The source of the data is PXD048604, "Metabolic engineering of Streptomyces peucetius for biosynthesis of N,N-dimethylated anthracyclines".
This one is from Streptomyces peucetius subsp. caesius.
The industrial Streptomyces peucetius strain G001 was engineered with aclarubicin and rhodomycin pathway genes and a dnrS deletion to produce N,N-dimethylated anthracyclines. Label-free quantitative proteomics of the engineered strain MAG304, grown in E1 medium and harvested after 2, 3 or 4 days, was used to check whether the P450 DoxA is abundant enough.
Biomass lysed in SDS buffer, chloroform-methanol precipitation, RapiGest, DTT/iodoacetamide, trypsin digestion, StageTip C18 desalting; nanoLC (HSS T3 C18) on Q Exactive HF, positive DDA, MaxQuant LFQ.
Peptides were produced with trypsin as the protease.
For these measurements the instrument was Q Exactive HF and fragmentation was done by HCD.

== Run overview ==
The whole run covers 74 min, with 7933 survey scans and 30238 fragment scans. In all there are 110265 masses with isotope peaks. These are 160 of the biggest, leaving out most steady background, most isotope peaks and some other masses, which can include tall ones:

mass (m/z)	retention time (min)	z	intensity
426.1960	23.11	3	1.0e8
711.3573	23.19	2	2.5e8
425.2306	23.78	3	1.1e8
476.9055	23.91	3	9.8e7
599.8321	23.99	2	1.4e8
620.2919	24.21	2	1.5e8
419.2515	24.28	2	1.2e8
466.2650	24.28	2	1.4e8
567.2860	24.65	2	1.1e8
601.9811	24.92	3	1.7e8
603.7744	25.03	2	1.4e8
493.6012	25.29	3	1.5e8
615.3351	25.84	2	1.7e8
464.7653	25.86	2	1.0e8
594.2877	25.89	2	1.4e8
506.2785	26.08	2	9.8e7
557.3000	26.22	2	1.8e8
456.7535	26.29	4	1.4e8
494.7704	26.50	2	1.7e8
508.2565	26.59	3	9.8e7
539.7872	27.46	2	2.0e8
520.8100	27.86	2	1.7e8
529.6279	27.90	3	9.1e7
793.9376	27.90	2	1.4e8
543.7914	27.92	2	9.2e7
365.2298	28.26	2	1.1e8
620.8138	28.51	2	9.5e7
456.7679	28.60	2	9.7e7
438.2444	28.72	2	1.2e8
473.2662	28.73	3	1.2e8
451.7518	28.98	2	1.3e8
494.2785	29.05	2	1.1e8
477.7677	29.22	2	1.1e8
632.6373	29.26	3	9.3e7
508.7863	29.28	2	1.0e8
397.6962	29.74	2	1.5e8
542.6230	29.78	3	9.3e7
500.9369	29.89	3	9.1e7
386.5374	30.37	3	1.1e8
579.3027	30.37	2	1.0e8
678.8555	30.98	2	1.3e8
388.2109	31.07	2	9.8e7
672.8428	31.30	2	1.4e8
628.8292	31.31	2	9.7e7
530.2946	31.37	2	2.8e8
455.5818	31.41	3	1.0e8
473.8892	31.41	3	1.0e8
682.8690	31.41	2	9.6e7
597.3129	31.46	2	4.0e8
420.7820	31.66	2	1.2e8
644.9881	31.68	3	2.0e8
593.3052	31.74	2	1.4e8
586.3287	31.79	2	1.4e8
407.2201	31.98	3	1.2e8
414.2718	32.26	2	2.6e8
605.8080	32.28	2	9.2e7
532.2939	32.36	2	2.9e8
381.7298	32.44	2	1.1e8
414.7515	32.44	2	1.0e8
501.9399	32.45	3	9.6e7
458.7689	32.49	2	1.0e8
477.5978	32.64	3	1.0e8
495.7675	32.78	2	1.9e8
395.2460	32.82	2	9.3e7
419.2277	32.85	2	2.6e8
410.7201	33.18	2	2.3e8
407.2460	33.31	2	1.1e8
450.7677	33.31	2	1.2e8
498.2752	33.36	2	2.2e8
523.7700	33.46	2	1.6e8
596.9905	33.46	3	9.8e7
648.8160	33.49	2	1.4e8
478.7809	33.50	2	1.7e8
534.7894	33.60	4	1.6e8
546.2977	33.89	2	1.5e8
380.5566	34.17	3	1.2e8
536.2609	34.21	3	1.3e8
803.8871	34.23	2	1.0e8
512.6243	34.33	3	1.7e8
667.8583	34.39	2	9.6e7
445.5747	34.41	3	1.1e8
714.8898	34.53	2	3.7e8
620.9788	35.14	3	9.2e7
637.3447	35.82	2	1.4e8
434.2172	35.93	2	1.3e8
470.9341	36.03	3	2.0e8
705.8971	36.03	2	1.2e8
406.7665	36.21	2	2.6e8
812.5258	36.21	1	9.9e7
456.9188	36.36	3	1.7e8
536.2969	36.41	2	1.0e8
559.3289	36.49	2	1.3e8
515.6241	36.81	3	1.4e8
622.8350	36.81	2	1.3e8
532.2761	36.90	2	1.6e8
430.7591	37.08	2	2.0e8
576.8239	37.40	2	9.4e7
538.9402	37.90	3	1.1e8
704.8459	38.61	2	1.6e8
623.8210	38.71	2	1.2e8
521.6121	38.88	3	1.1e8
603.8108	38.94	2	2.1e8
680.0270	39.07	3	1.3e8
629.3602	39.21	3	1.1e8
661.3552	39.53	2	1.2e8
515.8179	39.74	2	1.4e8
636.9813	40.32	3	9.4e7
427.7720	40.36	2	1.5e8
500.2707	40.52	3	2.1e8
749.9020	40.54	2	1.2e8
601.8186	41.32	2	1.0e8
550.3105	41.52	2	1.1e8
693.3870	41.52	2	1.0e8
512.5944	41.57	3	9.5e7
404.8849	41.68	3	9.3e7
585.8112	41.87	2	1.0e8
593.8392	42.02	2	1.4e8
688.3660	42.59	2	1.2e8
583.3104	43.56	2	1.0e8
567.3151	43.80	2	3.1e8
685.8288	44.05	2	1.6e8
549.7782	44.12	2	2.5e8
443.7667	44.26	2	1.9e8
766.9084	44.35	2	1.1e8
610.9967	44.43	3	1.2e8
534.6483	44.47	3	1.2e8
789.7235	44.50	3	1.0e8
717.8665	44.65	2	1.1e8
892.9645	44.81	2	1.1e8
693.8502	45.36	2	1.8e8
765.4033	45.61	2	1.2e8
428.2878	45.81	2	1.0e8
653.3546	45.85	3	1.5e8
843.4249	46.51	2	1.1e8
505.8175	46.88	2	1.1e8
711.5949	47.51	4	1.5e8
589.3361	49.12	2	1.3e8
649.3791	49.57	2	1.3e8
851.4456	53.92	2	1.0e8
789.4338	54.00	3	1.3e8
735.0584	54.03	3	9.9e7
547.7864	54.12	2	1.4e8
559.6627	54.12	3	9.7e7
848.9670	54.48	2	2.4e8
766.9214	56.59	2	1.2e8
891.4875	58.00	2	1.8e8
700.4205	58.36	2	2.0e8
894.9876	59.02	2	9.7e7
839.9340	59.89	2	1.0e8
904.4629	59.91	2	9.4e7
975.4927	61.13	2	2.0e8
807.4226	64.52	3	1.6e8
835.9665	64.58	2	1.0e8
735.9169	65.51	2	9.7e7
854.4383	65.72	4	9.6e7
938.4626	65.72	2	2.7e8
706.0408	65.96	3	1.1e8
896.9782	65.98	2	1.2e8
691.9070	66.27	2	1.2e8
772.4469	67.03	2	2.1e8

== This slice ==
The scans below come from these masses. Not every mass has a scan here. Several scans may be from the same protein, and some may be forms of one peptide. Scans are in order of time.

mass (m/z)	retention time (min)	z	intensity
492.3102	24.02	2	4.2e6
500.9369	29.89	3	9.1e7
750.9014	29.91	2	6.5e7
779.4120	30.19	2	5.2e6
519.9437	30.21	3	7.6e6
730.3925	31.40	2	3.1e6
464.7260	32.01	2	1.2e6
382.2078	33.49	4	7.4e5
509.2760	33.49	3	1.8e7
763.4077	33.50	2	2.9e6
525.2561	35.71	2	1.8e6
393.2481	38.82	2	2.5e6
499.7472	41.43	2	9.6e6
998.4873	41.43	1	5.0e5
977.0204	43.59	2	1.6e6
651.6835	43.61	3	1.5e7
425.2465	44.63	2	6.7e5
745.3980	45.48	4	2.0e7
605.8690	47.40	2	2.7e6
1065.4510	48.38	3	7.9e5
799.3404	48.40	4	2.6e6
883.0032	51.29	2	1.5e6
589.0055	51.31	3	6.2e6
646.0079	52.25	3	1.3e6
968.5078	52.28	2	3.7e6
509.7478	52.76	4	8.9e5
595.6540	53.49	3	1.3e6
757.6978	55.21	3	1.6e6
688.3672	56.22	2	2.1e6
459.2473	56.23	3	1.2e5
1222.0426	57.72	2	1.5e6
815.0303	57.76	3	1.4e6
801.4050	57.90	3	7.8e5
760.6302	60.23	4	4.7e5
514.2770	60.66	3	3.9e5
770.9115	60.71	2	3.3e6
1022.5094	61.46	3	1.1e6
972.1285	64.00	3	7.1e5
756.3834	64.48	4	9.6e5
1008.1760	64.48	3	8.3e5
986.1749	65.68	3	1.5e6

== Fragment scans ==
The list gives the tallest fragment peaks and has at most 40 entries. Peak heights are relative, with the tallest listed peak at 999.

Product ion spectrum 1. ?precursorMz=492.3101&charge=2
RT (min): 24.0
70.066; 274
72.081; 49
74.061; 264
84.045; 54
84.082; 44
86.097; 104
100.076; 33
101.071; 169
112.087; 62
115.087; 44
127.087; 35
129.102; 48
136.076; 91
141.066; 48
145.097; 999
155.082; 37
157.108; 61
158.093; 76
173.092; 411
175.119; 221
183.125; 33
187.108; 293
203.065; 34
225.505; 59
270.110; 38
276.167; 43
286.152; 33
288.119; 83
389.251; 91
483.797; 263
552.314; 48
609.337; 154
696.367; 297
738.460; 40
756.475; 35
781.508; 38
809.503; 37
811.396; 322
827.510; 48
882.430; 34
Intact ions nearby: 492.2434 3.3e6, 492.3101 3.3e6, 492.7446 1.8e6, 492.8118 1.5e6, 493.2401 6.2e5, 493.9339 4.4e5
Explained peaks: 175.119 -> y1 +R | 756.475 -> y8 | 827.510 -> y9 +A | 738.460 -> b8 | 809.503 -> b9 +A | 157.108 -> y1-H2O | 158.093 -> y1-NH3 | 286.152 -> y3-NH3 | 781.508 -> a9 | 483.797 -> parent-NH3++ | 72.081 -> Imm-V | 86.097 -> Imm-L/I | 112.087 -> Imm-R-NH3
Ranked matches: {"RAAVVLAGAR": "fairly high"}
Likely co-fragmented peptide: TADSGYLTR, 2+, precursor 492.24. Ions: 173.092 -> b2 | 276.167 -> y2 | 288.119 -> b3 | 389.251 -> y3 | 552.314 -> y4 | 609.337 -> y5 | 696.367 -> y6 | 811.396 -> y7 | 882.430 -> y8

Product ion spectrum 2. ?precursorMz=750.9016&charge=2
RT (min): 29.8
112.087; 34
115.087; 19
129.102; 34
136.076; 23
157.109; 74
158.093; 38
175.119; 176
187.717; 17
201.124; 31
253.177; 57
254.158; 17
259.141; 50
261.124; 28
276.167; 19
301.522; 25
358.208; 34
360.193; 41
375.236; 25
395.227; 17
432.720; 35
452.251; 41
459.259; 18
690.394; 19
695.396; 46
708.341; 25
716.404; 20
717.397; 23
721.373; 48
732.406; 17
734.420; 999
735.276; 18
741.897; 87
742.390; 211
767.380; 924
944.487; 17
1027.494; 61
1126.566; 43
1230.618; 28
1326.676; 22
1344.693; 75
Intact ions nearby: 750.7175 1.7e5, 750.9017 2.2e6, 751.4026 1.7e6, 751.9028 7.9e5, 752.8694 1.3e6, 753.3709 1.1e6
Explained peaks: 175.119 -> y1 +R | 276.167 -> y2 +T | 375.236 -> y3 +V | 734.420 -> y6 +PYV | 1344.693 -> y12 | 254.158 -> b2 +RP | 767.380 -> b7 | 432.720 -> b8++ +P | 1027.494 -> b9 +Y | 1126.566 -> b10 +V | 1326.676 -> b12 +VT | 157.109 -> y1-H2O | 158.093 -> y1-NH3 | 259.141 -> y2-NH3 | 358.208 -> y3-NH3 | 716.404 -> y6-H2O | 717.397 -> y6-NH3 | 1230.618 -> y11-NH3 | 741.897 -> parent-H2O++ | 742.390 -> parent-NH3++ | 201.124 -> VT internal | 261.124 -> PY internal | 360.193 -> PYV internal | 459.259 -> PYVV internal | 112.087 -> Imm-R-NH3 | 136.076 -> Imm-Y
Ranked matches: {"RPNANVDPYVVTR": "high"}

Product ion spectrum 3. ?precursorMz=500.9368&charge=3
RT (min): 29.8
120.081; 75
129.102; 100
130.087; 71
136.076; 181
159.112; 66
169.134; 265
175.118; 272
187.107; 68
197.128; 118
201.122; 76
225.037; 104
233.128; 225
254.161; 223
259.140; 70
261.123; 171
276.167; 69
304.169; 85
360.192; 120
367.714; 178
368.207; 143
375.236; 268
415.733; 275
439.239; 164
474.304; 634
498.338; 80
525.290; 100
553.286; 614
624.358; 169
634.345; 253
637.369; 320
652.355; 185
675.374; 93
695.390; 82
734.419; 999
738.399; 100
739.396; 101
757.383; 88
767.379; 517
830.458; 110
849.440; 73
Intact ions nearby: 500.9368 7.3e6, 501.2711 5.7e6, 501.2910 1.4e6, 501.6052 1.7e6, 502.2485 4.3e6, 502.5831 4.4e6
The same neutral mass as scan 2, in a different charge state and at about the same time. Shared peaks include scan 2's b2, b7, y1, y2, y3 and y6.
Explained peaks: 175.118 -> y1 +R | 276.167 -> y2 +T | 375.236 -> y3 +V | 474.304 -> y4 +V | 637.369 -> y5 +Y | 734.419 -> y6 +P | 367.714 -> y6++ | 849.440 -> y7 +D | 254.161 -> b2 +RP | 368.207 -> b3 +N | 439.239 -> b4 +A | 553.286 -> b5 +N | 652.355 -> b6 +V | 767.379 -> b7 +D | 259.140 -> y2-NH3 | 634.345 -> b6-H2O | 525.290 -> a5 | 624.358 -> a6 | 201.122 -> VT internal | 233.128 -> PY-CO internal | 261.123 -> PY internal | 360.192 -> PYV internal | 136.076 -> Imm-Y
Ranked matches: {"RPNANVDPYVVTR": "high"}

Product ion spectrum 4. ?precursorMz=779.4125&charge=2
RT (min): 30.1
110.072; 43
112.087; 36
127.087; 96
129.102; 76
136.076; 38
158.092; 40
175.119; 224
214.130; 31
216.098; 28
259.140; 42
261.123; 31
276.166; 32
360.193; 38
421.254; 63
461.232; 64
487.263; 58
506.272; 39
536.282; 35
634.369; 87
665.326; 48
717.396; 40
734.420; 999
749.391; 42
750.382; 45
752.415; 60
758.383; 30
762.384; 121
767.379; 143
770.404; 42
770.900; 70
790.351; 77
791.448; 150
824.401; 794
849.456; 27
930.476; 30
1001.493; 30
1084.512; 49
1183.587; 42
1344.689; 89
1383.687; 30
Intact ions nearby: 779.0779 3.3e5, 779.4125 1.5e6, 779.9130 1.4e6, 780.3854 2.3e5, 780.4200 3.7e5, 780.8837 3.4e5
Compared with scan 2, this peptide measures about 57.02 Da heavier. The peaks in common include that scan's y1, y2, y6 and y12. Moved by the same mass, divided by the ion's charge: that scan's b7 to 824.401, b8++ to 461.232, b9 to 1084.512, b10 to 1183.587, b12 to 1383.687.
Explained peaks: 175.119 -> y1 +R | 276.166 -> y2 +T | 734.420 -> y6 | 849.456 -> y7 +D | 1344.689 -> y12 | 214.130 -> b1 +(+57.02)-R | 824.401 -> b7 | 461.232 -> b8++ +P | 1084.512 -> b9 +Y | 1183.587 -> b10 +V | 1383.687 -> b12 +VT | 158.092 -> y1-NH3 | 259.140 -> y2-NH3 | 717.396 -> y6-NH3 | 770.404 -> parent-H2O++ | 770.900 -> parent-NH3++ | 261.123 -> PY internal | 360.193 -> PYV internal | 112.087 -> Imm-R-NH3 | 136.076 -> Imm-Y
Ranked matches: {"(+57.02)-RPNANVDPYVVTR": "fairly high"}

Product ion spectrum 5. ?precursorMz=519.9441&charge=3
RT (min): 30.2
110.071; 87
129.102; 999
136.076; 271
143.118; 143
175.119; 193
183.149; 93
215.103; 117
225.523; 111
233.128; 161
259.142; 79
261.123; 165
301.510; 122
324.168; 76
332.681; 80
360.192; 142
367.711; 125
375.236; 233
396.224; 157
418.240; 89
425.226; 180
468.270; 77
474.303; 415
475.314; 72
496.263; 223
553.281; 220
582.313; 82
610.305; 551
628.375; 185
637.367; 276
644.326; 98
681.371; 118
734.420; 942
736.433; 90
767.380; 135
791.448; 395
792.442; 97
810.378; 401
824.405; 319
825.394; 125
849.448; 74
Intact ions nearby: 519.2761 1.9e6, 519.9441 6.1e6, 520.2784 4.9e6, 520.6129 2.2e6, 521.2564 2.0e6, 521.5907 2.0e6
The same neutral mass as scan 4, in a different charge state and at about the same time. Shared peaks include that scan's b7, y1, y6 and y7.
Explained peaks: 175.119 -> y1 +R | 375.236 -> y3 +VT | 474.303 -> y4 +V | 637.367 -> y5 +Y | 734.420 -> y6 +P | 367.711 -> y6++ | 849.448 -> y7 +D | 425.226 -> b3 +(+57.02)-RPN | 496.263 -> b4 +A | 610.305 -> b5 +N | 824.405 -> b7 +VD | 259.142 -> y2-NH3 | 468.270 -> a4 | 582.313 -> a5 | 215.103 -> VD internal | 233.128 -> PY-CO internal | 261.123 -> PY internal | 360.192 -> PYV internal | 136.076 -> Imm-Y
Ranked matches: {"(+57.02)-RPNANVDPYVVTR": "medium"}

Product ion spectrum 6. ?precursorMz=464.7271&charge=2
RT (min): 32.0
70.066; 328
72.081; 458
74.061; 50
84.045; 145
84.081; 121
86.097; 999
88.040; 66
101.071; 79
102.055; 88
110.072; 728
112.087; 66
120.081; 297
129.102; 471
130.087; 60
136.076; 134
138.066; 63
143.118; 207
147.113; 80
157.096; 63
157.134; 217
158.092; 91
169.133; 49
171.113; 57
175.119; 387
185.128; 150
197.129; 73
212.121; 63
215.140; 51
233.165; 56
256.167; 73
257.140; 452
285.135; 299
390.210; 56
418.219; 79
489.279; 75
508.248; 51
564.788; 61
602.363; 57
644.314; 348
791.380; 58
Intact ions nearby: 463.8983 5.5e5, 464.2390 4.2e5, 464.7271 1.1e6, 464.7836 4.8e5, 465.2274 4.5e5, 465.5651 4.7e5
Explained peaks: 175.119 -> y1 +R | 418.219 -> y3 +GW | 644.314 -> y5 +PE | 791.380 -> y6 +F | 285.135 -> b2 +HF | 158.092 -> y1-NH3 | 257.140 -> a2 | 70.066 -> Imm-P | 84.045 -> Imm-E-H2O | 102.055 -> Imm-E | 110.072 -> Imm-H | 112.087 -> Imm-R-NH3 | 120.081 -> Imm-F
Ranked matches: {"HFPEGWR": "fairly high"}
Protein: Acyltransferase (OGH68_30775, A0ABY6IEI6)

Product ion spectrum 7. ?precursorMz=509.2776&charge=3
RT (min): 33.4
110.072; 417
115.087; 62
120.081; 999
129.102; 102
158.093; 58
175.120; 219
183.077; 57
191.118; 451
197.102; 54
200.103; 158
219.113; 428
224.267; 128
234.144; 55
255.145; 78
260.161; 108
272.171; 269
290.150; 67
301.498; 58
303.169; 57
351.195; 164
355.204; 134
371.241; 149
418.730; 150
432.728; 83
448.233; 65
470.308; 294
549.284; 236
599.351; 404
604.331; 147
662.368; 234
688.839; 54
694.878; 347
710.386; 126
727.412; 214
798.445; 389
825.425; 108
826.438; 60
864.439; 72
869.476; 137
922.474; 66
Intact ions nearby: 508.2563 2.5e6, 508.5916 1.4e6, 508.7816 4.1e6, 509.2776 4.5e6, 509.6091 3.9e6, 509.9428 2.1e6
Explained peaks: 175.120 -> y1 +R | 549.284 -> y4 +TC(+57.02)L | 662.368 -> y5 +L | 825.425 -> y6 +Y | 922.474 -> y7 +P | 694.878 -> y12++ | 351.195 -> b3 +HGR | 448.233 -> b4 +P | 604.331 -> b6 +VG | 864.439 -> b8 +PY | 432.728 -> b8++ | 158.093 -> y1-NH3 | 110.072 -> Imm-H
Ranked matches: {"HGRPVGPYLTC(+57.02)LR": "fairly high"}
Protein: PadR family transcriptional regulator (OGH68_01325, A0ABY6I3A6)

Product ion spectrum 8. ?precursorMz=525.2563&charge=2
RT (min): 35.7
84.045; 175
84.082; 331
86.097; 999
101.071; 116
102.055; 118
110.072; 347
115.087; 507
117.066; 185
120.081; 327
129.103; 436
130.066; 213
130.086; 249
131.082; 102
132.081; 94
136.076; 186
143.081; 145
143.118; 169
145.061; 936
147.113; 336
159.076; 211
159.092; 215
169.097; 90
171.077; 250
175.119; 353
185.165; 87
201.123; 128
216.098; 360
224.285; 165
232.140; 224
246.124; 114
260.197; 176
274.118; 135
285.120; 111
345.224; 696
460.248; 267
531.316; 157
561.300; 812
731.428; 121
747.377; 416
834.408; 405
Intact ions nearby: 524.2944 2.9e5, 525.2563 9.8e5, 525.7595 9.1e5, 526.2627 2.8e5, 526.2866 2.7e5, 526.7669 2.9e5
Explained peaks: 175.119 -> y1 +R | 232.140 -> y2 +G | 345.224 -> y3 +I | 460.248 -> y4 +D | 561.300 -> y5 +T | 747.377 -> y6 +W | 834.408 -> y7 +S | 145.061 -> b2 +SG | 216.098 -> b3 +A | 285.120 -> b4-H2O | 117.066 -> a2 | 131.082 -> AS-CO internal | 159.076 -> AS internal | 246.124 -> SW-CO internal | 274.118 -> SW internal | 86.097 -> Imm-L/I | 159.092 -> Imm-W
Ranked matches: {"SGASWTDIGR": "high"}
Protein: ATP-dependent Clp protease ATP-binding subunit (OGH68_25595, A0ABY6IF90)

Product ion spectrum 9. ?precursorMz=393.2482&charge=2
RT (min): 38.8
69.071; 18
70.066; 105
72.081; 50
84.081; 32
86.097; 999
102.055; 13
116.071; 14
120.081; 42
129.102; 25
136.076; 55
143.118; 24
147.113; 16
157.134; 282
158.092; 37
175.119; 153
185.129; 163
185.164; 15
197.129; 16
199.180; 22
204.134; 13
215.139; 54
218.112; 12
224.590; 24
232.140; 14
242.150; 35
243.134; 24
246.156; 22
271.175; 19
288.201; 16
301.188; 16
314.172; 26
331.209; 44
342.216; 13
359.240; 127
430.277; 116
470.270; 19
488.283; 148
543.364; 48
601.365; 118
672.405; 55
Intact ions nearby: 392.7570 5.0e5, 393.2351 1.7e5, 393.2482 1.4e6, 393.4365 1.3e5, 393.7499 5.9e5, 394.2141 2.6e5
Explained peaks: 175.119 -> y1 +R | 288.201 -> y2 +L | 359.240 -> y3 +A | 488.283 -> y4 +E | 601.365 -> y5 +I | 301.188 -> y5++ | 672.405 -> y6 +A | 185.129 -> b2 +LA | 158.092 -> y1-NH3 | 271.175 -> y2-NH3 | 342.216 -> y3-NH3 | 470.270 -> y4-H2O | 157.134 -> a2 | 215.139 -> IE-CO internal | 243.134 -> IE internal | 314.172 -> AIE internal | 86.097 -> Imm-L/I | 102.055 -> Imm-E
Ranked matches: {"LAIEALR": "high"}

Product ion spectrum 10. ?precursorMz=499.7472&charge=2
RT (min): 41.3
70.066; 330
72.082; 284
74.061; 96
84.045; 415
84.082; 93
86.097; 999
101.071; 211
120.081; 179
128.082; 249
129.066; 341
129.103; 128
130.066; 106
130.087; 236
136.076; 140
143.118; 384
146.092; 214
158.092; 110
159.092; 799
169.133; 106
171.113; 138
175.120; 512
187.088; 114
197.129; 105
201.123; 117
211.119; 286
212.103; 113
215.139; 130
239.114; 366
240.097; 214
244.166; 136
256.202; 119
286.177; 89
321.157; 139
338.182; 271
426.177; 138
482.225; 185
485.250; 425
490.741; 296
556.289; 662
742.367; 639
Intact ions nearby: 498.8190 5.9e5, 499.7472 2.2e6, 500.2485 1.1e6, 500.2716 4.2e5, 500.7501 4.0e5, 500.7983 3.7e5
Explained peaks: 175.120 -> y1 +R | 338.182 -> y2 +Y | 485.250 -> y3 +F | 556.289 -> y4 +A | 742.367 -> y5 +W | 158.092 -> y1-NH3 | 321.157 -> y2-NH3 | 239.114 -> b2-H2O | 240.097 -> b2-NH3 | 426.177 -> b3-NH3 | 101.071 -> a1 | 490.741 -> parent-H2O++ | 84.045 -> Imm-Q-NH3 | 120.081 -> Imm-F | 136.076 -> Imm-Y | 159.092 -> Imm-W
Ranked matches: {"QQWAFYR": "high"}
Protein: Acyltransferase (OGH68_30775, A0ABY6IEI6)

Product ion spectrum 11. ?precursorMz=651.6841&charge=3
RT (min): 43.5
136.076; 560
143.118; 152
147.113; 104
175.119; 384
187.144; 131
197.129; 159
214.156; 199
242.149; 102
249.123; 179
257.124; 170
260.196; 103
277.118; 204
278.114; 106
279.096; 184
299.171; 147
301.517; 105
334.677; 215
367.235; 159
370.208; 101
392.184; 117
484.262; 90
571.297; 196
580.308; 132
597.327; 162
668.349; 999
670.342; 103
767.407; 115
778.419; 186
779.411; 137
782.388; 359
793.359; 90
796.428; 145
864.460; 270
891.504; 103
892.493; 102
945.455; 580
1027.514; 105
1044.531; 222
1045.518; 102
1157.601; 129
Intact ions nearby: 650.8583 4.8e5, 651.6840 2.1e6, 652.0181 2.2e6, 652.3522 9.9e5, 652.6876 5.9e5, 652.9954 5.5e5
Explained peaks: 175.119 -> y1 +R | 484.262 -> y4 +ATH | 571.297 -> y5 +S | 668.349 -> y6 +P | 334.677 -> y6++ | 782.388 -> y7 +N | 945.455 -> y8 +Y | 1044.531 -> y9 +V | 1157.601 -> y10 +L | 242.149 -> b2 +QL | 299.171 -> b3 +G | 597.327 -> b6 +LQG | 796.428 -> b8 +AQ | 670.342 -> y12-NH3++ | 580.308 -> b6-NH3 | 778.419 -> b8-H2O | 779.411 -> b8-NH3 | 891.504 -> b9-H2O | 892.493 -> b9-NH3 | 214.156 -> a2 | 257.124 -> QGA internal | 278.114 -> YN internal | 370.208 -> LQGA internal | 136.076 -> Imm-Y
Ranked matches: {"QLGLQGAQLVYNPSATHR": "high"}
Protein: Acyltransferase (OGH68_30775, A0ABY6IEI6)

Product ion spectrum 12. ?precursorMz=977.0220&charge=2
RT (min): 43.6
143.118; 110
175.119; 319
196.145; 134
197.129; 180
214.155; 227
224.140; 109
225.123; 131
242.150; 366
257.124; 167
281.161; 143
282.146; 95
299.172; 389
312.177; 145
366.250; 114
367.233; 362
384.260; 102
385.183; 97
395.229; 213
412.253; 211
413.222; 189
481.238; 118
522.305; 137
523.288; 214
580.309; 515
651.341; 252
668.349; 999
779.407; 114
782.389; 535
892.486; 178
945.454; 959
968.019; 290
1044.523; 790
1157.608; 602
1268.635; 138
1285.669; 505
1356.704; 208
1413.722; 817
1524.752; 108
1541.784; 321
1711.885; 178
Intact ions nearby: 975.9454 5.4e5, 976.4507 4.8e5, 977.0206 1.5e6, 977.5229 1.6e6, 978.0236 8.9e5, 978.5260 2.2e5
The same neutral mass as scan 11, in a different charge state and at about the same time. The peaks in common include scan 11's b2, b3, y1, y6, y7, y8, y9 and y10.
Explained peaks: 175.119 -> y1 +R | 312.177 -> y2 +H | 413.222 -> y3 +T | 668.349 -> y6 +PSA | 782.389 -> y7 +N | 945.454 -> y8 +Y | 1044.523 -> y9 +V | 1157.608 -> y10 +L | 1356.704 -> y12 +AQ | 1413.722 -> y13 +G | 1541.784 -> y14 +Q | 1711.885 -> y16 +GL | 242.150 -> b2 +QL | 299.172 -> b3 +G | 412.253 -> b4 +L | 1268.635 -> y11-NH3 | 1524.752 -> y14-NH3 | 224.140 -> b2-H2O | 225.123 -> b2-NH3 | 281.161 -> b3-H2O | 282.146 -> b3-NH3 | 395.229 -> b4-NH3 | 522.305 -> b5-H2O | 523.288 -> b5-NH3 | 580.309 -> b6-NH3 | 651.341 -> b7-NH3 | 779.407 -> b8-NH3 | 892.486 -> b9-NH3 | 214.155 -> a2 | 384.260 -> a4 | 968.019 -> parent-H2O++ | 257.124 -> QGA internal | 385.183 -> QGAQ internal
Ranked matches: {"QLGLQGAQLVYNPSATHR": "high"}
Protein: Acyltransferase (OGH68_30775, A0ABY6IEI6)

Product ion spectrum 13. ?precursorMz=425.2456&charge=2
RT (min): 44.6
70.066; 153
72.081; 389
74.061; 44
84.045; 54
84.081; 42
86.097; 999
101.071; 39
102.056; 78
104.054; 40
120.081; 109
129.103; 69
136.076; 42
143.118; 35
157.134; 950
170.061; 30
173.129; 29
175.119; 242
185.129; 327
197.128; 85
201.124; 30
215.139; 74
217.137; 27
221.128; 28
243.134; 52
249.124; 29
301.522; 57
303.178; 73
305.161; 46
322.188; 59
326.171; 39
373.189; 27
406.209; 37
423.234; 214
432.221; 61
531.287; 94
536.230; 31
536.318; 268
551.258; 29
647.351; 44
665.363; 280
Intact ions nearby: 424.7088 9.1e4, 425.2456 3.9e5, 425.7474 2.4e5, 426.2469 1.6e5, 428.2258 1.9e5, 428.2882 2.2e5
Explained peaks: 175.119 -> y1 +R | 322.188 -> y2 +F | 423.234 -> y3 +T | 536.318 -> y4 +L | 665.363 -> y5 +E | 185.129 -> b2 +AL | 305.161 -> y2-NH3 | 406.209 -> y3-NH3 | 647.351 -> y5-H2O | 157.134 -> a2 | 197.128 -> LT-H2O internal | 215.139 -> LT internal | 221.128 -> TF-CO internal | 243.134 -> LE internal | 249.124 -> TF internal | 74.061 -> Imm-T | 84.045 -> Imm-E-H2O | 86.097 -> Imm-L/I | 102.056 -> Imm-E | 120.081 -> Imm-F
Ranked matches: {"ALELTFR": "high"}
Protein: ATP-dependent Clp protease ATP-binding subunit (OGH68_25595, A0ABY6IF90)

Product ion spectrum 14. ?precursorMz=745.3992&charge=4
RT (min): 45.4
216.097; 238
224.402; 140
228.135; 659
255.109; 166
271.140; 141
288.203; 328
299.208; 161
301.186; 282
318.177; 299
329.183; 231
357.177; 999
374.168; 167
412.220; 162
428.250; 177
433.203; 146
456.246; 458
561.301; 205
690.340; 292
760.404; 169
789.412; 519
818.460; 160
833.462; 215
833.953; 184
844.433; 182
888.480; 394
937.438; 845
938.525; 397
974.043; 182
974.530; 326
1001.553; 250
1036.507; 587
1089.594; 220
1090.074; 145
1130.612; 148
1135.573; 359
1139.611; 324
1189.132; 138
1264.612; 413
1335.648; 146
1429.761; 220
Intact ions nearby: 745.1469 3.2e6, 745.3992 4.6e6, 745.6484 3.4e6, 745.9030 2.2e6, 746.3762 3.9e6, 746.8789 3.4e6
Explained peaks: none made
Ranked matches: unknown

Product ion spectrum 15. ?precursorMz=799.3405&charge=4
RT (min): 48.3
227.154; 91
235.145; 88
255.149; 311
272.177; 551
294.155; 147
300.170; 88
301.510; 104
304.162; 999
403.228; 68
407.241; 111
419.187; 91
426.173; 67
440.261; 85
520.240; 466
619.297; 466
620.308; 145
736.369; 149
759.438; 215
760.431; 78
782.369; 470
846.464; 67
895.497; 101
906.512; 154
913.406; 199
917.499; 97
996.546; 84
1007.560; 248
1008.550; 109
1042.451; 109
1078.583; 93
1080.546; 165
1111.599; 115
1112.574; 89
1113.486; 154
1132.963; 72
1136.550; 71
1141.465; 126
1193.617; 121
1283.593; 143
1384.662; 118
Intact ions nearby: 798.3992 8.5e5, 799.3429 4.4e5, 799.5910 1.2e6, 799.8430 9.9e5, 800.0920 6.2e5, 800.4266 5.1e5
Explained peaks: 304.162 -> y2 +ER | 419.187 -> y3 +D | 520.240 -> y4 +T | 619.297 -> y5 +V | 782.369 -> y6 +Y | 913.406 -> y7 +M | 1042.451 -> y8 +E | 1113.486 -> y9 +A | 1283.593 -> y11 +GL | 300.170 -> b2 +WI | 1141.465 -> b19++ | 1132.963 -> b19-NH3++ | 272.177 -> a2 | 426.173 -> SSNH internal
Ranked matches: {"WISSNHYDC(+57.02)SYEMHTGLAEMYVTDER": "fairly high"}

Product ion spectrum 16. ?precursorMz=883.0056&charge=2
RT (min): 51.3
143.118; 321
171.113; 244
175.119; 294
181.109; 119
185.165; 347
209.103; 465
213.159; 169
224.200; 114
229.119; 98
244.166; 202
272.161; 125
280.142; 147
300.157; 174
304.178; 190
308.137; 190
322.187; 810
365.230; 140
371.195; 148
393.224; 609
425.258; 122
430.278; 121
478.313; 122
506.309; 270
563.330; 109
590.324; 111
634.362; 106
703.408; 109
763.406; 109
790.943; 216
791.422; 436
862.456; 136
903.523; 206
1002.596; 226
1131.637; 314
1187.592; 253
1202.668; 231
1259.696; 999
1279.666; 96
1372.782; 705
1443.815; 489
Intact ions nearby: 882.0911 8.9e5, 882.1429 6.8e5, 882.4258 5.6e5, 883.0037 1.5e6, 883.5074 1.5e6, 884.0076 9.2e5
Explained peaks: 175.119 -> y1 +R | 590.324 -> y5 | 703.408 -> y6 +L | 903.523 -> y8 +TV | 1002.596 -> y9 +V | 1131.637 -> y10 +E | 1202.668 -> y11 +A | 1259.696 -> y12 +G | 1372.782 -> y13 +L | 1443.815 -> y14 +A | 790.943 -> y15++ +H | 322.187 -> b3 +IAH | 393.224 -> b4 +A | 506.309 -> b5 +L | 563.330 -> b6 +G | 634.362 -> b7 +A | 763.406 -> b8 +E | 304.178 -> b3-H2O | 365.230 -> a4 | 478.313 -> a5 | 143.118 -> LG-CO internal | 171.113 -> LG internal | 181.109 -> AH-CO internal | 185.165 -> VL-CO internal | 209.103 -> AH internal | 213.159 -> VL internal | 229.119 -> EV internal | 280.142 -> AHA internal | 300.157 -> AEV internal | 371.195 -> LGAE internal
Ranked matches: {"IAHALGAEVTVLSQSLR": "high"}

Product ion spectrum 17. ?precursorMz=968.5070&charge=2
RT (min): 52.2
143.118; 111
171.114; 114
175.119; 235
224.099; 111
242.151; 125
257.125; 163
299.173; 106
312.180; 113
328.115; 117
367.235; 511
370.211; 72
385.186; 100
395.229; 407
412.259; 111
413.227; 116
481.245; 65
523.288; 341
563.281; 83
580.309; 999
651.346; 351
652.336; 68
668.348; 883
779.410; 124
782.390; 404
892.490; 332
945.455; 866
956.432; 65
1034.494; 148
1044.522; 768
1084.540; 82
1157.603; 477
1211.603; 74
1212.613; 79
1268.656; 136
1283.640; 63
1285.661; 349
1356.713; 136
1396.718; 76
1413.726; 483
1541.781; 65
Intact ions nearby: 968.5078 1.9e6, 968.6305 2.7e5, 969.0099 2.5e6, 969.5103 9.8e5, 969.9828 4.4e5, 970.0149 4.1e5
Against scan 12, the neutral mass is about 17.03 Da lighter. Recurring here: scan 12's y6, y7, y8, y9, y10, y12, y13 and y14. Shifted by that mass: scan 12's b4 to 395.229.
Explained peaks: 175.119 -> y1 +R | 312.180 -> y2 +H | 413.227 -> y3 +T | 668.348 -> y6 +PSA | 782.390 -> y7 +N | 945.455 -> y8 +Y | 1044.522 -> y9 +V | 1157.603 -> y10 +L | 1285.661 -> y11 +Q | 1356.713 -> y12 +A | 1413.726 -> y13 +G | 1541.781 -> y14 +Q | 395.229 -> b4 | 523.288 -> b5 +Q | 580.309 -> b6 +G | 651.346 -> b7 +A | 779.410 -> b8 +Q | 892.490 -> b9 +L | 1268.656 -> b12 +VYN | 563.281 -> b6-NH3 | 367.235 -> a4 | 143.118 -> LG-CO internal | 171.114 -> LG internal | 242.151 -> LQ internal | 257.125 -> QGA internal | 299.173 -> GLQ internal | 370.211 -> LQGA internal | 385.186 -> QGAQ internal | 412.259 -> LGLQ internal
Ranked matches: {"(-17.03)-QLGLQGAQLVYNPSATHR": "high"}
Protein: Acyltransferase (OGH68_30775, A0ABY6IEI6)

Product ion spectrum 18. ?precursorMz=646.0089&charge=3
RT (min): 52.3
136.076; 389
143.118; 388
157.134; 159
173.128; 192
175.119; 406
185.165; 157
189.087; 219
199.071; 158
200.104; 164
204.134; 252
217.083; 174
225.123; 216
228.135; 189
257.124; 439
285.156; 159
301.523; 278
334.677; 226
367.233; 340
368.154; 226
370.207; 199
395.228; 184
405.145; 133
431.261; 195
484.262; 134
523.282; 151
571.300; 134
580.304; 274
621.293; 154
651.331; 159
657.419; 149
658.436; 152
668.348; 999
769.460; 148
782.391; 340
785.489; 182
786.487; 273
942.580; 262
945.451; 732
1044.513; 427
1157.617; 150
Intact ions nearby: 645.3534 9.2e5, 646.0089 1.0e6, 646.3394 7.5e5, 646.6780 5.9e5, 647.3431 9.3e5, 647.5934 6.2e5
The same neutral mass as scan 17, at another charge and at about the same time. Shared peaks include scan 17's b5, b6, y1, y6, y7, y8, y9 and y10.
Explained peaks: 175.119 -> y1 +R | 484.262 -> y4 +ATH | 571.300 -> y5 +S | 668.348 -> y6 +P | 334.677 -> y6++ | 782.391 -> y7 +N | 945.451 -> y8 +Y | 1044.513 -> y9 +V | 1157.617 -> y10 +L | 225.123 -> b2 +(-17.03)-QL | 395.228 -> b4 +GL | 523.282 -> b5 +Q | 580.304 -> b6 +G | 367.233 -> a4 | 200.104 -> AQ internal | 257.124 -> QGA internal | 370.207 -> LQGA internal | 136.076 -> Imm-Y
Ranked matches: {"(-17.03)-QLGLQGAQLVYNPSATHR": "high"}
Protein: Acyltransferase (OGH68_30775, A0ABY6IEI6)

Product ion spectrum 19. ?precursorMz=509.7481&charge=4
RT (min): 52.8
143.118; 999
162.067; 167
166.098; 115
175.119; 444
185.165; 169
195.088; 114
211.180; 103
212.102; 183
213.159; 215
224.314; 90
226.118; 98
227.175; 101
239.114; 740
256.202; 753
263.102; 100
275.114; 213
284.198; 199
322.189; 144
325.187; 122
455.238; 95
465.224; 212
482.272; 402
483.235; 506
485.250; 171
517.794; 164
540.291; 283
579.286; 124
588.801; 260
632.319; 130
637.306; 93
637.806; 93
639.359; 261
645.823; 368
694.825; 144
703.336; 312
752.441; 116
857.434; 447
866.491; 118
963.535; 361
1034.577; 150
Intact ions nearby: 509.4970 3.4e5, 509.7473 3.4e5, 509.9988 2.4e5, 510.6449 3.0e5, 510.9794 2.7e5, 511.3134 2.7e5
Explained peaks: none made
Ranked matches: no reliable match

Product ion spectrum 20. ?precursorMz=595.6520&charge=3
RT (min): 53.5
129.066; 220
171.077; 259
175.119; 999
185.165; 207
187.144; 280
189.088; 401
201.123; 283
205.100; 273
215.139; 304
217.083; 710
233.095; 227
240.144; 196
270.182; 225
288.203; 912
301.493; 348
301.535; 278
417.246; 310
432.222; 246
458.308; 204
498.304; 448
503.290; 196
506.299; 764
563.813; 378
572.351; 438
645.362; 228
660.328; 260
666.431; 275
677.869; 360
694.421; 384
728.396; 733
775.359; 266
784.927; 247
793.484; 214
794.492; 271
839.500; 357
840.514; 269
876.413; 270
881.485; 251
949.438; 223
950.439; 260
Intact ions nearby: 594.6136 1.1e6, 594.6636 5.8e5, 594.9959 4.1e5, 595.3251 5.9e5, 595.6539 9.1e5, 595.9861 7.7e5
Explained peaks: 175.119 -> y1 +R | 288.203 -> y2 +L | 417.246 -> y3 +E | 506.299 -> y8++ | 563.813 -> y9++ +D | 677.869 -> y11++ +ID | 728.396 -> y12++ +T | 784.927 -> y13++ +I | 217.083 -> b2 +TD | 881.485 -> y7-NH3 | 189.088 -> a2 | 187.144 -> IT-CO internal | 215.139 -> IT internal
Ranked matches: {"TDITIDDLPIRDELR": "high"}

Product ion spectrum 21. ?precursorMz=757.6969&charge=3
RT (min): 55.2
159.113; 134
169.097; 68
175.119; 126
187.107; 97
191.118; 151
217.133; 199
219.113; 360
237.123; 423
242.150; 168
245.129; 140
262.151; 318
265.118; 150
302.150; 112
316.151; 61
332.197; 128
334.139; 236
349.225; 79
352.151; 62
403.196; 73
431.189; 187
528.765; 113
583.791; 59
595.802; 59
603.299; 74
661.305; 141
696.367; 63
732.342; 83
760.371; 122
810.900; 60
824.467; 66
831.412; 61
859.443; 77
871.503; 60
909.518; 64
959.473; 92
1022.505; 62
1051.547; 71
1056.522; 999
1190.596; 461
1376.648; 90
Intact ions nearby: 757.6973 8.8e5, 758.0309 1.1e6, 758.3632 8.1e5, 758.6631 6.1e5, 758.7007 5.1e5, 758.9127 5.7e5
Explained peaks: 175.119 -> y1 +R | 262.151 -> y2 +S | 661.305 -> y5 +HFD | 760.371 -> y6 +V | 859.443 -> y7 +V | 1022.505 -> y8 +Y | 1190.596 -> y10 +PA | 595.802 -> y10++ | 1376.648 -> y12 +GE | 810.900 -> y14++ +PF | 265.118 -> b2 +TY | 352.151 -> b3 +S | 334.139 -> b3-H2O | 237.123 -> a2 | 159.113 -> SV-CO internal | 169.097 -> AP internal | 187.107 -> SV internal | 217.133 -> PF-CO internal | 245.129 -> PF internal | 302.150 -> PFG internal | 316.151 -> SVE internal
Ranked matches: {"TYSVEAPFGEPAYVVHFDSR": "high"}

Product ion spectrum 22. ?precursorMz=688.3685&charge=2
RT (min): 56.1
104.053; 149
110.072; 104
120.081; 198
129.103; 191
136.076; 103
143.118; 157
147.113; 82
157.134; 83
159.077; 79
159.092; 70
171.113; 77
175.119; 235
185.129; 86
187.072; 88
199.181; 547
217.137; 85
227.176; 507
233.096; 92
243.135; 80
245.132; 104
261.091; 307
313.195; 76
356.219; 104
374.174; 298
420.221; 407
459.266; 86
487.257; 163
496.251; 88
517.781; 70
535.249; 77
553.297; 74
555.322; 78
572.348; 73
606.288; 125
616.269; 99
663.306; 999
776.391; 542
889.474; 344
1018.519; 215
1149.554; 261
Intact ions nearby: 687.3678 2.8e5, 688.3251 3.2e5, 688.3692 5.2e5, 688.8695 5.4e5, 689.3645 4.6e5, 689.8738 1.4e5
Explained peaks: 175.119 -> y1 +R | 420.221 -> y4 +SSA | 535.249 -> y5 +D | 606.288 -> y6 +A | 663.306 -> y7 +G | 776.391 -> y8 +L | 889.474 -> y9 +L | 1018.519 -> y10 +E | 1149.554 -> y11 +M | 227.176 -> b2 +LL | 487.257 -> b4 +ME | 199.181 -> a2 | 459.266 -> a4 | 143.118 -> LG-CO internal | 159.077 -> SA internal | 171.113 -> LG internal | 187.072 -> AD internal | 217.137 -> LM-CO internal | 233.096 -> ME-CO internal | 243.135 -> EL internal | 245.132 -> LM internal | 261.091 -> ME internal | 356.219 -> ELL internal | 374.174 -> LME internal | 104.053 -> Imm-M
Ranked matches: {"LLMELLGADSSAR": "high"}

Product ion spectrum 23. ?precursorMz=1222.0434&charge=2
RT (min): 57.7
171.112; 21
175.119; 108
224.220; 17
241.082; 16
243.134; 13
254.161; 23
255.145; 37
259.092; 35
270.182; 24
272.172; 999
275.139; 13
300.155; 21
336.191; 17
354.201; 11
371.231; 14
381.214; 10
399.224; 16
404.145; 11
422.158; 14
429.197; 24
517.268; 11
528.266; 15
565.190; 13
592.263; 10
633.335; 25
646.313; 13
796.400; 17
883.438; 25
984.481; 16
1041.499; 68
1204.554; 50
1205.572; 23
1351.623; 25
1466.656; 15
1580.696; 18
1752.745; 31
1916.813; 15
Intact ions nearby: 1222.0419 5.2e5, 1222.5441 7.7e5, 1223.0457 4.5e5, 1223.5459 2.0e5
Explained peaks: 175.119 -> y1 +R | 272.172 -> y2 +P | 633.335 -> y5 +FVD | 796.400 -> y6 +Y | 883.438 -> y7 +S | 984.481 -> y8 +T | 1041.499 -> y9 +G | 1204.554 -> y10 +Y | 1351.623 -> y11 +F | 1466.656 -> y12 +D | 1580.696 -> y13 +N | 1752.745 -> y15 +GD | 270.182 -> b3 +VGI | 399.224 -> b4 +E | 528.266 -> b5 +E | 254.161 -> y2-H2O | 255.145 -> y2-NH3 | 381.214 -> b4-H2O | 371.231 -> a4 | 171.112 -> GI internal | 241.082 -> EE-H2O internal | 243.134 -> IE internal | 259.092 -> EE internal | 300.155 -> GIE internal | 404.145 -> EEY-H2O internal | 422.158 -> EEY internal | 429.197 -> GIEE internal
Ranked matches: {"VGIEEYGDNDFYGTSYFVDPR": "high"}
Protein: Acyltransferase (OGH68_30775, A0ABY6IEI6)

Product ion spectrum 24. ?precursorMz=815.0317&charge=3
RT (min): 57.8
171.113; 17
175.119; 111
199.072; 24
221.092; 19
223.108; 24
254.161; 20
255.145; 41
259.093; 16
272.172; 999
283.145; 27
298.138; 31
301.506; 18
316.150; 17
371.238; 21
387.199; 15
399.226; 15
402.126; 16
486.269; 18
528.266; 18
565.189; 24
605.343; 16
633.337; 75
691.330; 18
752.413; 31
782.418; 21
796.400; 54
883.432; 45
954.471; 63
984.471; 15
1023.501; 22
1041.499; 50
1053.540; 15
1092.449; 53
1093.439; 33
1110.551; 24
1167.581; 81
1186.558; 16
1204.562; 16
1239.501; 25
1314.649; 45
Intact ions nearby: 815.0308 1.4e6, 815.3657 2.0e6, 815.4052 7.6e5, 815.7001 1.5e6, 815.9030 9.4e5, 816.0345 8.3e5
The same neutral mass as scan 23, at another charge and at about the same time. The peaks in common include scan 23's y1, y2, y5, y6, y7, y8, y9 and y10.
Explained peaks: 175.119 -> y1 +R | 272.172 -> y2 +P | 387.199 -> y3 +D | 486.269 -> y4 +V | 633.337 -> y5 +F | 796.400 -> y6 +Y | 883.432 -> y7 +S | 984.471 -> y8 +T | 1041.499 -> y9 +G | 1204.562 -> y10 +Y | 399.226 -> b4 | 528.266 -> b5 +E | 691.330 -> b6 +Y | 1092.449 -> b10 | 254.161 -> y2-H2O | 255.145 -> y2-NH3 | 1023.501 -> y9-H2O | 1186.558 -> y10-H2O | 171.113 -> GI internal | 221.092 -> YG internal | 259.093 -> EE internal | 402.126 -> GDND internal
Ranked matches: {"VGIEEYGDNDFYGTSYFVDPR": "high"}
Protein: Acyltransferase (OGH68_30775, A0ABY6IEI6)

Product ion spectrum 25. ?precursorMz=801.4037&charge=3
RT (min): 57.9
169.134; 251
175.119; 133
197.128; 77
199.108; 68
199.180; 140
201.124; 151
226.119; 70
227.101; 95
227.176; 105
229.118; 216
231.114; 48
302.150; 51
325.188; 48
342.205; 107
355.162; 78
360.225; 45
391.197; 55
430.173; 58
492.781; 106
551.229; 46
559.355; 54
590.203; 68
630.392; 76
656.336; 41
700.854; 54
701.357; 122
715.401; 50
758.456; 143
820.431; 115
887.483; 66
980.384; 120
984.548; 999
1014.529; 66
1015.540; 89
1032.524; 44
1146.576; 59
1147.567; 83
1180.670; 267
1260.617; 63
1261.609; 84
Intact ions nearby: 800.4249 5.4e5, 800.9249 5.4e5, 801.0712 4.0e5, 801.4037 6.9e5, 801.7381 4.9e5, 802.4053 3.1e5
Explained peaks: 175.119 -> y1 +R | 559.355 -> y5 | 630.392 -> y6 +A | 758.456 -> y7 +Q | 887.483 -> y8 +E | 984.548 -> y9 +P | 492.781 -> y9++ | 1180.670 -> y11 +PV | 391.197 -> b4 | 551.229 -> b5 +C(+57.02) | 980.384 -> b8 +WQD | 1032.524 -> y18-H2O++ | 231.114 -> b2-H2O | 302.150 -> b3-H2O | 169.134 -> PV-CO internal | 197.128 -> PV internal | 199.108 -> PE-CO internal | 201.124 -> TV internal | 226.119 -> QP internal | 227.101 -> PE internal | 229.118 -> DL internal | 325.188 -> QPV internal | 355.162 -> PEQ internal | 430.173 -> WQD internal | 590.203 -> C(+57.02)WQD internal
Ranked matches: {"FTAAC(+57.02)WQDLQPVPEQAALTVR at M+1": "fairly high", "FTAAC(+57.02)WQDLQ(+0.98)PVPEQAALTVR": "very low"}

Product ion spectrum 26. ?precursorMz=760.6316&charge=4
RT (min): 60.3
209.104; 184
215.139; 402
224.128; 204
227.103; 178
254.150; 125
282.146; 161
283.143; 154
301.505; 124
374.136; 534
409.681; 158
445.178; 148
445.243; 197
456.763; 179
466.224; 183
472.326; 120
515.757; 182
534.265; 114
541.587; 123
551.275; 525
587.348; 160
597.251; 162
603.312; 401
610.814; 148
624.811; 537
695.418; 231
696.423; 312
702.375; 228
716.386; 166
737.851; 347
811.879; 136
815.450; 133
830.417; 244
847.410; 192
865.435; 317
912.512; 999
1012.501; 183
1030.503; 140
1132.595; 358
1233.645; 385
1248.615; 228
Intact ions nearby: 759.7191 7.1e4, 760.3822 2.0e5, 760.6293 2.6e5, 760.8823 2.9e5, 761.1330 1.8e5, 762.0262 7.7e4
Explained peaks: 472.326 -> y4 | 587.348 -> y5 +D | 716.386 -> y6 +E | 815.450 -> y7 +V | 912.512 -> y8 +P | 456.763 -> y8++ | 1132.595 -> y10 +GY | 1233.645 -> y11 +T | 847.410 -> y15++ | 409.681 -> b8++ | 466.224 -> b9++ +L | 1030.503 -> b10 +V | 515.757 -> b10++ | 551.275 -> b11++ +A | 1248.615 -> b12 +F | 624.811 -> b12++ | 737.851 -> b14++ +PE | 1012.501 -> b10-H2O | 209.104 -> AH internal | 215.139 -> LT internal | 227.103 -> PE internal | 374.136 -> PEM(+15.99) internal
Ranked matches: {"HSAEQGAHLVAFPEM(+15.99)ALTGYPVEDLALR at M+1": "high"}

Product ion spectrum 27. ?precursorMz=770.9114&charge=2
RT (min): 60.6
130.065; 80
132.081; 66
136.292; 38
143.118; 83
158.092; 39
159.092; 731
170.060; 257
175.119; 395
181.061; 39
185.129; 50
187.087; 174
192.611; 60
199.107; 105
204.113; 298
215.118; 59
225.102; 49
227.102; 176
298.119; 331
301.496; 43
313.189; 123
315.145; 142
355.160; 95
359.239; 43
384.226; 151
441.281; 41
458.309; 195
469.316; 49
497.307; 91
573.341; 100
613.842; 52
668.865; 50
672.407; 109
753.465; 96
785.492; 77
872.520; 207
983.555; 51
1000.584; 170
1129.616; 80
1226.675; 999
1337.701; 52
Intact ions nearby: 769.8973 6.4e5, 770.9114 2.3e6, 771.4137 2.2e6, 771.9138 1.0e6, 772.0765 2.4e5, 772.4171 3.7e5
Explained peaks: 175.119 -> y1 +R | 359.239 -> y3 +LA | 458.309 -> y4 +V | 573.341 -> y5 +D | 672.407 -> y6 +V | 785.492 -> y7 +L | 872.520 -> y8 +S | 1000.584 -> y9 +Q | 1129.616 -> y10 +E | 1226.675 -> y11 +P | 613.842 -> y11++ | 315.145 -> b2 +WQ | 158.092 -> y1-NH3 | 441.281 -> y4-NH3 | 983.555 -> y9-NH3 | 1337.701 -> y12-NH3 | 668.865 -> y12-H2O++ | 298.119 -> b2-NH3 | 185.129 -> LA internal | 199.107 -> PE-CO internal | 227.102 -> PE internal | 355.160 -> QPE internal | 159.092 -> Imm-W
Ranked matches: {"WQPEQSLVDVLAR": "high"}

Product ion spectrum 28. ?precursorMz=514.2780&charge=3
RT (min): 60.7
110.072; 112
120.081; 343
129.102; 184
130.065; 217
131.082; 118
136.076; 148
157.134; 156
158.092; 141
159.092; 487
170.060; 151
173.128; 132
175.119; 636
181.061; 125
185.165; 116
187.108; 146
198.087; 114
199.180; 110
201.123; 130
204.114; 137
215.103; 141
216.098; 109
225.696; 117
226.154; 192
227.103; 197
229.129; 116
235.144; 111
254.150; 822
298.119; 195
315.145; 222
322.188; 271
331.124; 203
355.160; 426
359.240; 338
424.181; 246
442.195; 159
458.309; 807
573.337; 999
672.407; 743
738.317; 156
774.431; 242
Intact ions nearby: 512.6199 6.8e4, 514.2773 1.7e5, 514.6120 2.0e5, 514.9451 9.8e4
Same neutral mass as scan 27, in a different charge state and at about the same time. Shared peaks include that scan's b2, y1, y3, y4, y5 and y6.
Explained peaks: 175.119 -> y1 +R | 359.240 -> y3 +LA | 458.309 -> y4 +V | 573.337 -> y5 +D | 672.407 -> y6 +V | 315.145 -> b2 +WQ | 158.092 -> y1-NH3 | 229.129 -> y2-NH3 | 298.119 -> b2-NH3 | 738.317 -> b6-H2O | 173.128 -> SL-CO internal | 187.108 -> VD-CO internal | 198.087 -> QS-H2O internal | 201.123 -> SL internal | 215.103 -> VD internal | 216.098 -> QS internal | 227.103 -> PE internal | 355.160 -> QPE internal | 442.195 -> PEQS internal | 159.092 -> Imm-W
Ranked matches: {"WQPEQSLVDVLAR": "high"}

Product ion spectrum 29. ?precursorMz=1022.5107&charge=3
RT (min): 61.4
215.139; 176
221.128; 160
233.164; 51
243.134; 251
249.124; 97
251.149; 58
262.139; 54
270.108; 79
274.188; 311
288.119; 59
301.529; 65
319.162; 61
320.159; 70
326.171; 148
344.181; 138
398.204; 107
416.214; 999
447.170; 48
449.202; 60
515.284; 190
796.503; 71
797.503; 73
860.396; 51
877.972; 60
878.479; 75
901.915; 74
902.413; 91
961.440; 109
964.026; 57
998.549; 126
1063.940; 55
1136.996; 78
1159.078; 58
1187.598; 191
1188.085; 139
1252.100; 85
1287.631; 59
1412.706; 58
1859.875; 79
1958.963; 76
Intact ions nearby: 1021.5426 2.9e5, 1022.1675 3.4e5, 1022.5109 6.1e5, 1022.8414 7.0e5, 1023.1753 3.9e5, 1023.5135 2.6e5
Explained peaks: 262.139 -> y2 +DK | 319.162 -> y3 +G | 416.214 -> y4 +P | 515.284 -> y5 +V | 860.396 -> y8 +TED | 961.440 -> y9 +T | 1159.078 -> y21++ | 1187.598 -> y22++ +G | 1252.100 -> y23++ +E | 1287.631 -> y24++ +A | 243.134 -> b2 +LE | 344.181 -> b3 +T | 398.204 -> y4-H2O | 326.171 -> b3-H2O | 215.139 -> a2 | 221.128 -> TF-CO internal | 249.124 -> TF internal | 270.108 -> PGD internal | 320.159 -> TFA internal | 447.170 -> TTED internal | 449.202 -> ETFA internal
Ranked matches: {"LETFAEGPVELVRGDEFTITTEDVPGDK at M+1": "fairly high"}

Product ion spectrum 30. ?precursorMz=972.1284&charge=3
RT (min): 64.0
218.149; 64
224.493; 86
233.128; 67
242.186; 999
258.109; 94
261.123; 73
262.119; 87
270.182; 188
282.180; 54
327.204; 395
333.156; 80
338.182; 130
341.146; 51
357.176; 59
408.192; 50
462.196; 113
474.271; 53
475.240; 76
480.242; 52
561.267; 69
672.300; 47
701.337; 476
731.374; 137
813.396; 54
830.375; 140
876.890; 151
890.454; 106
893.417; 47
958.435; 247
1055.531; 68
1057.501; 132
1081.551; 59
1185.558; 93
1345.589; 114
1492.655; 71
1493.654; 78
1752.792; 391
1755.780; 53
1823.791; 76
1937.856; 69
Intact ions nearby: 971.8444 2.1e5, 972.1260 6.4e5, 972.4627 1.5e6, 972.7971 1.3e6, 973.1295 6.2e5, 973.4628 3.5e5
Explained peaks: 338.182 -> y2 +YR | 475.240 -> y3 +H | 701.337 -> y5 +PE | 830.375 -> y6 +E | 958.435 -> y7 +Q | 1057.501 -> y8 +V | 1185.558 -> y9 +Q | 1345.589 -> y10 +C(+57.02) | 1492.655 -> y11 +F | 1752.792 -> y13 +PY | 876.890 -> y13++ | 1823.791 -> y14 +A | 1937.856 -> y15 +N | 270.182 -> b2 +(+57.02)-VI | 327.204 -> b3 +G | 474.271 -> b4 +F | 731.374 -> b6 +QE | 242.186 -> a2 | 233.128 -> PY-CO internal | 258.109 -> QE internal | 261.123 -> PY internal | 262.119 -> FN internal | 333.156 -> GFQ internal | 357.176 -> QEV internal | 408.192 -> PYF internal | 462.196 -> GFQE internal | 1493.654 -> y11 iso1
Ranked matches: {"(+57.02)-VIGFQEVFNAPYFC(+57.02)QVQEPEHYR": "medium"}
Protein: Acyltransferase (OGH68_30775, A0ABY6IEI6), if the peptide is right

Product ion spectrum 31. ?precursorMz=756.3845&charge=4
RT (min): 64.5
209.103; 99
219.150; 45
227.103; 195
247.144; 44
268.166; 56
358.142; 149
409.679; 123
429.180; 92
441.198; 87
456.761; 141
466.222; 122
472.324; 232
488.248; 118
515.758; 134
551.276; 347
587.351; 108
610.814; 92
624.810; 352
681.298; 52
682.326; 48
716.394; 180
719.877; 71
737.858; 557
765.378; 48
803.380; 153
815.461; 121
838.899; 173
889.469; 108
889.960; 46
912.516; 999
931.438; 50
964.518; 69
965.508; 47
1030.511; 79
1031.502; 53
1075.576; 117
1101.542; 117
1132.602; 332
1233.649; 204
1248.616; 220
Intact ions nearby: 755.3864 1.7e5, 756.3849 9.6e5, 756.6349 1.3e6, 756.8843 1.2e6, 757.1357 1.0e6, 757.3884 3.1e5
Explained peaks: 472.324 -> y4 | 587.351 -> y5 +D | 716.394 -> y6 +E | 815.461 -> y7 +V | 912.516 -> y8 +P | 456.761 -> y8++ | 1075.576 -> y9 +Y | 1132.602 -> y10 +G | 1233.649 -> y11 +T | 681.298 -> b7 | 409.679 -> b8++ +H | 931.438 -> b9 +L | 466.222 -> b9++ | 1030.511 -> b10 +V | 515.758 -> b10++ | 1101.542 -> b11 +A | 551.276 -> b11++ | 1248.616 -> b12 +F | 624.810 -> b12++ | 737.858 -> b14++ +PE | 803.380 -> b15++ +M | 838.899 -> b16++ +A | 209.103 -> AH internal | 227.103 -> PE internal | 358.142 -> PEM internal | 429.180 -> PEMA internal | 441.198 -> PVED internal
Ranked matches: {"HSAEQGAHLVAFPEMALTGYPVEDLALR": "high"}

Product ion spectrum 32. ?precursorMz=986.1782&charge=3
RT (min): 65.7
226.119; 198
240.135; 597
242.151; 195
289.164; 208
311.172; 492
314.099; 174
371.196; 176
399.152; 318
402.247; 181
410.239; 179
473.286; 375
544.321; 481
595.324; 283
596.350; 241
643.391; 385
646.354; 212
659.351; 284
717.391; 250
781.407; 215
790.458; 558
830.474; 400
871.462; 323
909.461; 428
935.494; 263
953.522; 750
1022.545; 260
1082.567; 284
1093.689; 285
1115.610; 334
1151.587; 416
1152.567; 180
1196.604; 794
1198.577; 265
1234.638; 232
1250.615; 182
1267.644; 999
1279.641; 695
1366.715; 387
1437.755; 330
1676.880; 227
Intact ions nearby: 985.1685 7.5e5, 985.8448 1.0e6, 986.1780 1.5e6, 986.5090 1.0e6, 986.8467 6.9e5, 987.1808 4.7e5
Explained peaks: 289.164 -> y2 +NR | 402.247 -> y3 +I | 473.286 -> y4 +A | 544.321 -> y5 +A | 643.391 -> y6 +V | 790.458 -> y7 +F | 953.522 -> y8 +Y | 1082.567 -> y9 +E | 1196.604 -> y10 +N | 1267.644 -> y11 +A | 1366.715 -> y12 +V | 1437.755 -> y13 +A | 1676.880 -> y16 +PAA | 595.324 -> b6 | 781.407 -> b7 +W | 909.461 -> b8 +Q | 1022.545 -> b9 +L | 1151.587 -> b10 +E | 1279.641 -> b11 +Q | 1250.615 -> y11-NH3 | 240.135 -> b3-H2O | 871.462 -> b17-H2O++ | 226.119 -> QP internal | 242.151 -> QL internal | 311.172 -> PAAA internal | 371.196 -> QLE internal | 410.239 -> PAAAV internal
Ranked matches: {"GLSSHLWQLEQPAAAVANEYFVAAINR at M+1": "high"}
Protein: Acyltransferase (OGH68_30775, A0ABY6IEI6)

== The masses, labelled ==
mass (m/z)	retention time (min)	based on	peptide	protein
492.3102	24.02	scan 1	RAAVVLAGAR	-
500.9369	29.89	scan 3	RPNANVDPYVVTR	-
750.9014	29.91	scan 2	RPNANVDPYVVTR	-
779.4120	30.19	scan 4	(+57.02)-RPNANVDPYVVTR	-
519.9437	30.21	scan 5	(+57.02)-RPNANVDPYVVTR (uncertain)	-
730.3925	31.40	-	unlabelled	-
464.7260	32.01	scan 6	HFPEGWR	Acyltransferase (A0ABY6IEI6)
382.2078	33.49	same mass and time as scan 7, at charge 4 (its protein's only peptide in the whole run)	HGRPVGPYLTC(+57.02)LR	PadR family transcriptional regulator (A0ABY6I3A6) (rests on one peptide)
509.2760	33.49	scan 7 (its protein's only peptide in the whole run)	HGRPVGPYLTC(+57.02)LR	PadR family transcriptional regulator (A0ABY6I3A6) (rests on one peptide)
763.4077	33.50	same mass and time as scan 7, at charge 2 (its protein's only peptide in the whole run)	HGRPVGPYLTC(+57.02)LR	PadR family transcriptional regulator (A0ABY6I3A6) (rests on one peptide)
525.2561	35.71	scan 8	SGASWTDIGR	ATP-dependent Clp protease ATP-binding subunit (A0ABY6IF90)
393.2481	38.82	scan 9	LAIEALR	-
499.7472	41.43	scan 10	QQWAFYR	Acyltransferase (A0ABY6IEI6)
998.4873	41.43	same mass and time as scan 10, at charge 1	QQWAFYR	Acyltransferase (A0ABY6IEI6)
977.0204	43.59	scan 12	QLGLQGAQLVYNPSATHR	Acyltransferase (A0ABY6IEI6)
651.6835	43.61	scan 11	QLGLQGAQLVYNPSATHR	Acyltransferase (A0ABY6IEI6)
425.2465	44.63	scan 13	ALELTFR	ATP-dependent Clp protease ATP-binding subunit (A0ABY6IF90)
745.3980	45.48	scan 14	unlabelled	-
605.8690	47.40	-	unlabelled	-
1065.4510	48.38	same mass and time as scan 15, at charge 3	WISSNHYDC(+57.02)SYEMHTGLAEMYVTDER	-
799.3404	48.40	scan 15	WISSNHYDC(+57.02)SYEMHTGLAEMYVTDER	-
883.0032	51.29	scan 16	IAHALGAEVTVLSQSLR	-
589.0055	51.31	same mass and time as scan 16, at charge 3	IAHALGAEVTVLSQSLR	-
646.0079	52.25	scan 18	(-17.03)-QLGLQGAQLVYNPSATHR	Acyltransferase (A0ABY6IEI6)
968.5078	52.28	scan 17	(-17.03)-QLGLQGAQLVYNPSATHR	Acyltransferase (A0ABY6IEI6)
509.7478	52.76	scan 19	unlabelled	-
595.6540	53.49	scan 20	TDITIDDLPIRDELR	-
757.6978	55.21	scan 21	TYSVEAPFGEPAYVVHFDSR	-
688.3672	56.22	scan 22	LLMELLGADSSAR	-
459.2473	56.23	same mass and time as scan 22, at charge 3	LLMELLGADSSAR	-
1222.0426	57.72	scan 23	VGIEEYGDNDFYGTSYFVDPR	Acyltransferase (A0ABY6IEI6)
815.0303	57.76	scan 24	VGIEEYGDNDFYGTSYFVDPR	Acyltransferase (A0ABY6IEI6)
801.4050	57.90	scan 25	FTAAC(+57.02)WQDLQPVPEQAALTVR at M+1	-
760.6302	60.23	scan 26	HSAEQGAHLVAFPEM(+15.99)ALTGYPVEDLALR at M+1	-
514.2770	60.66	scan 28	WQPEQSLVDVLAR	-
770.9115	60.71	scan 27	WQPEQSLVDVLAR	-
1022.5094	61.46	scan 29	LETFAEGPVELVRGDEFTITTEDVPGDK at M+1	-
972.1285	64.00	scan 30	(+57.02)-VIGFQEVFNAPYFC(+57.02)QVQEPEHYR (uncertain)	Acyltransferase (A0ABY6IEI6), if the peptide is right
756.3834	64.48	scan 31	HSAEQGAHLVAFPEMALTGYPVEDLALR	-
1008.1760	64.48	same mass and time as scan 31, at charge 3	HSAEQGAHLVAFPEMALTGYPVEDLALR	-
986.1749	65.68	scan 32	GLSSHLWQLEQPAAAVANEYFVAAINR at M+1	Acyltransferase (A0ABY6IEI6)

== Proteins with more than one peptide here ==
- Scans 6, 10, 11, 12, 17, 18, 23, 24 and 32: 5 peptides of Acyltransferase (OGH68_30775, A0ABY6IEI6). These scans cover residues 159-231 and 261-267 of its 280 residues. Scan 30 may belong here too.
- Scans 8 and 13: 2 peptides of ATP-dependent Clp protease ATP-binding subunit (OGH68_25595, A0ABY6IF90). These scans cover residues 59-68 and 183-189 of its 245 residues.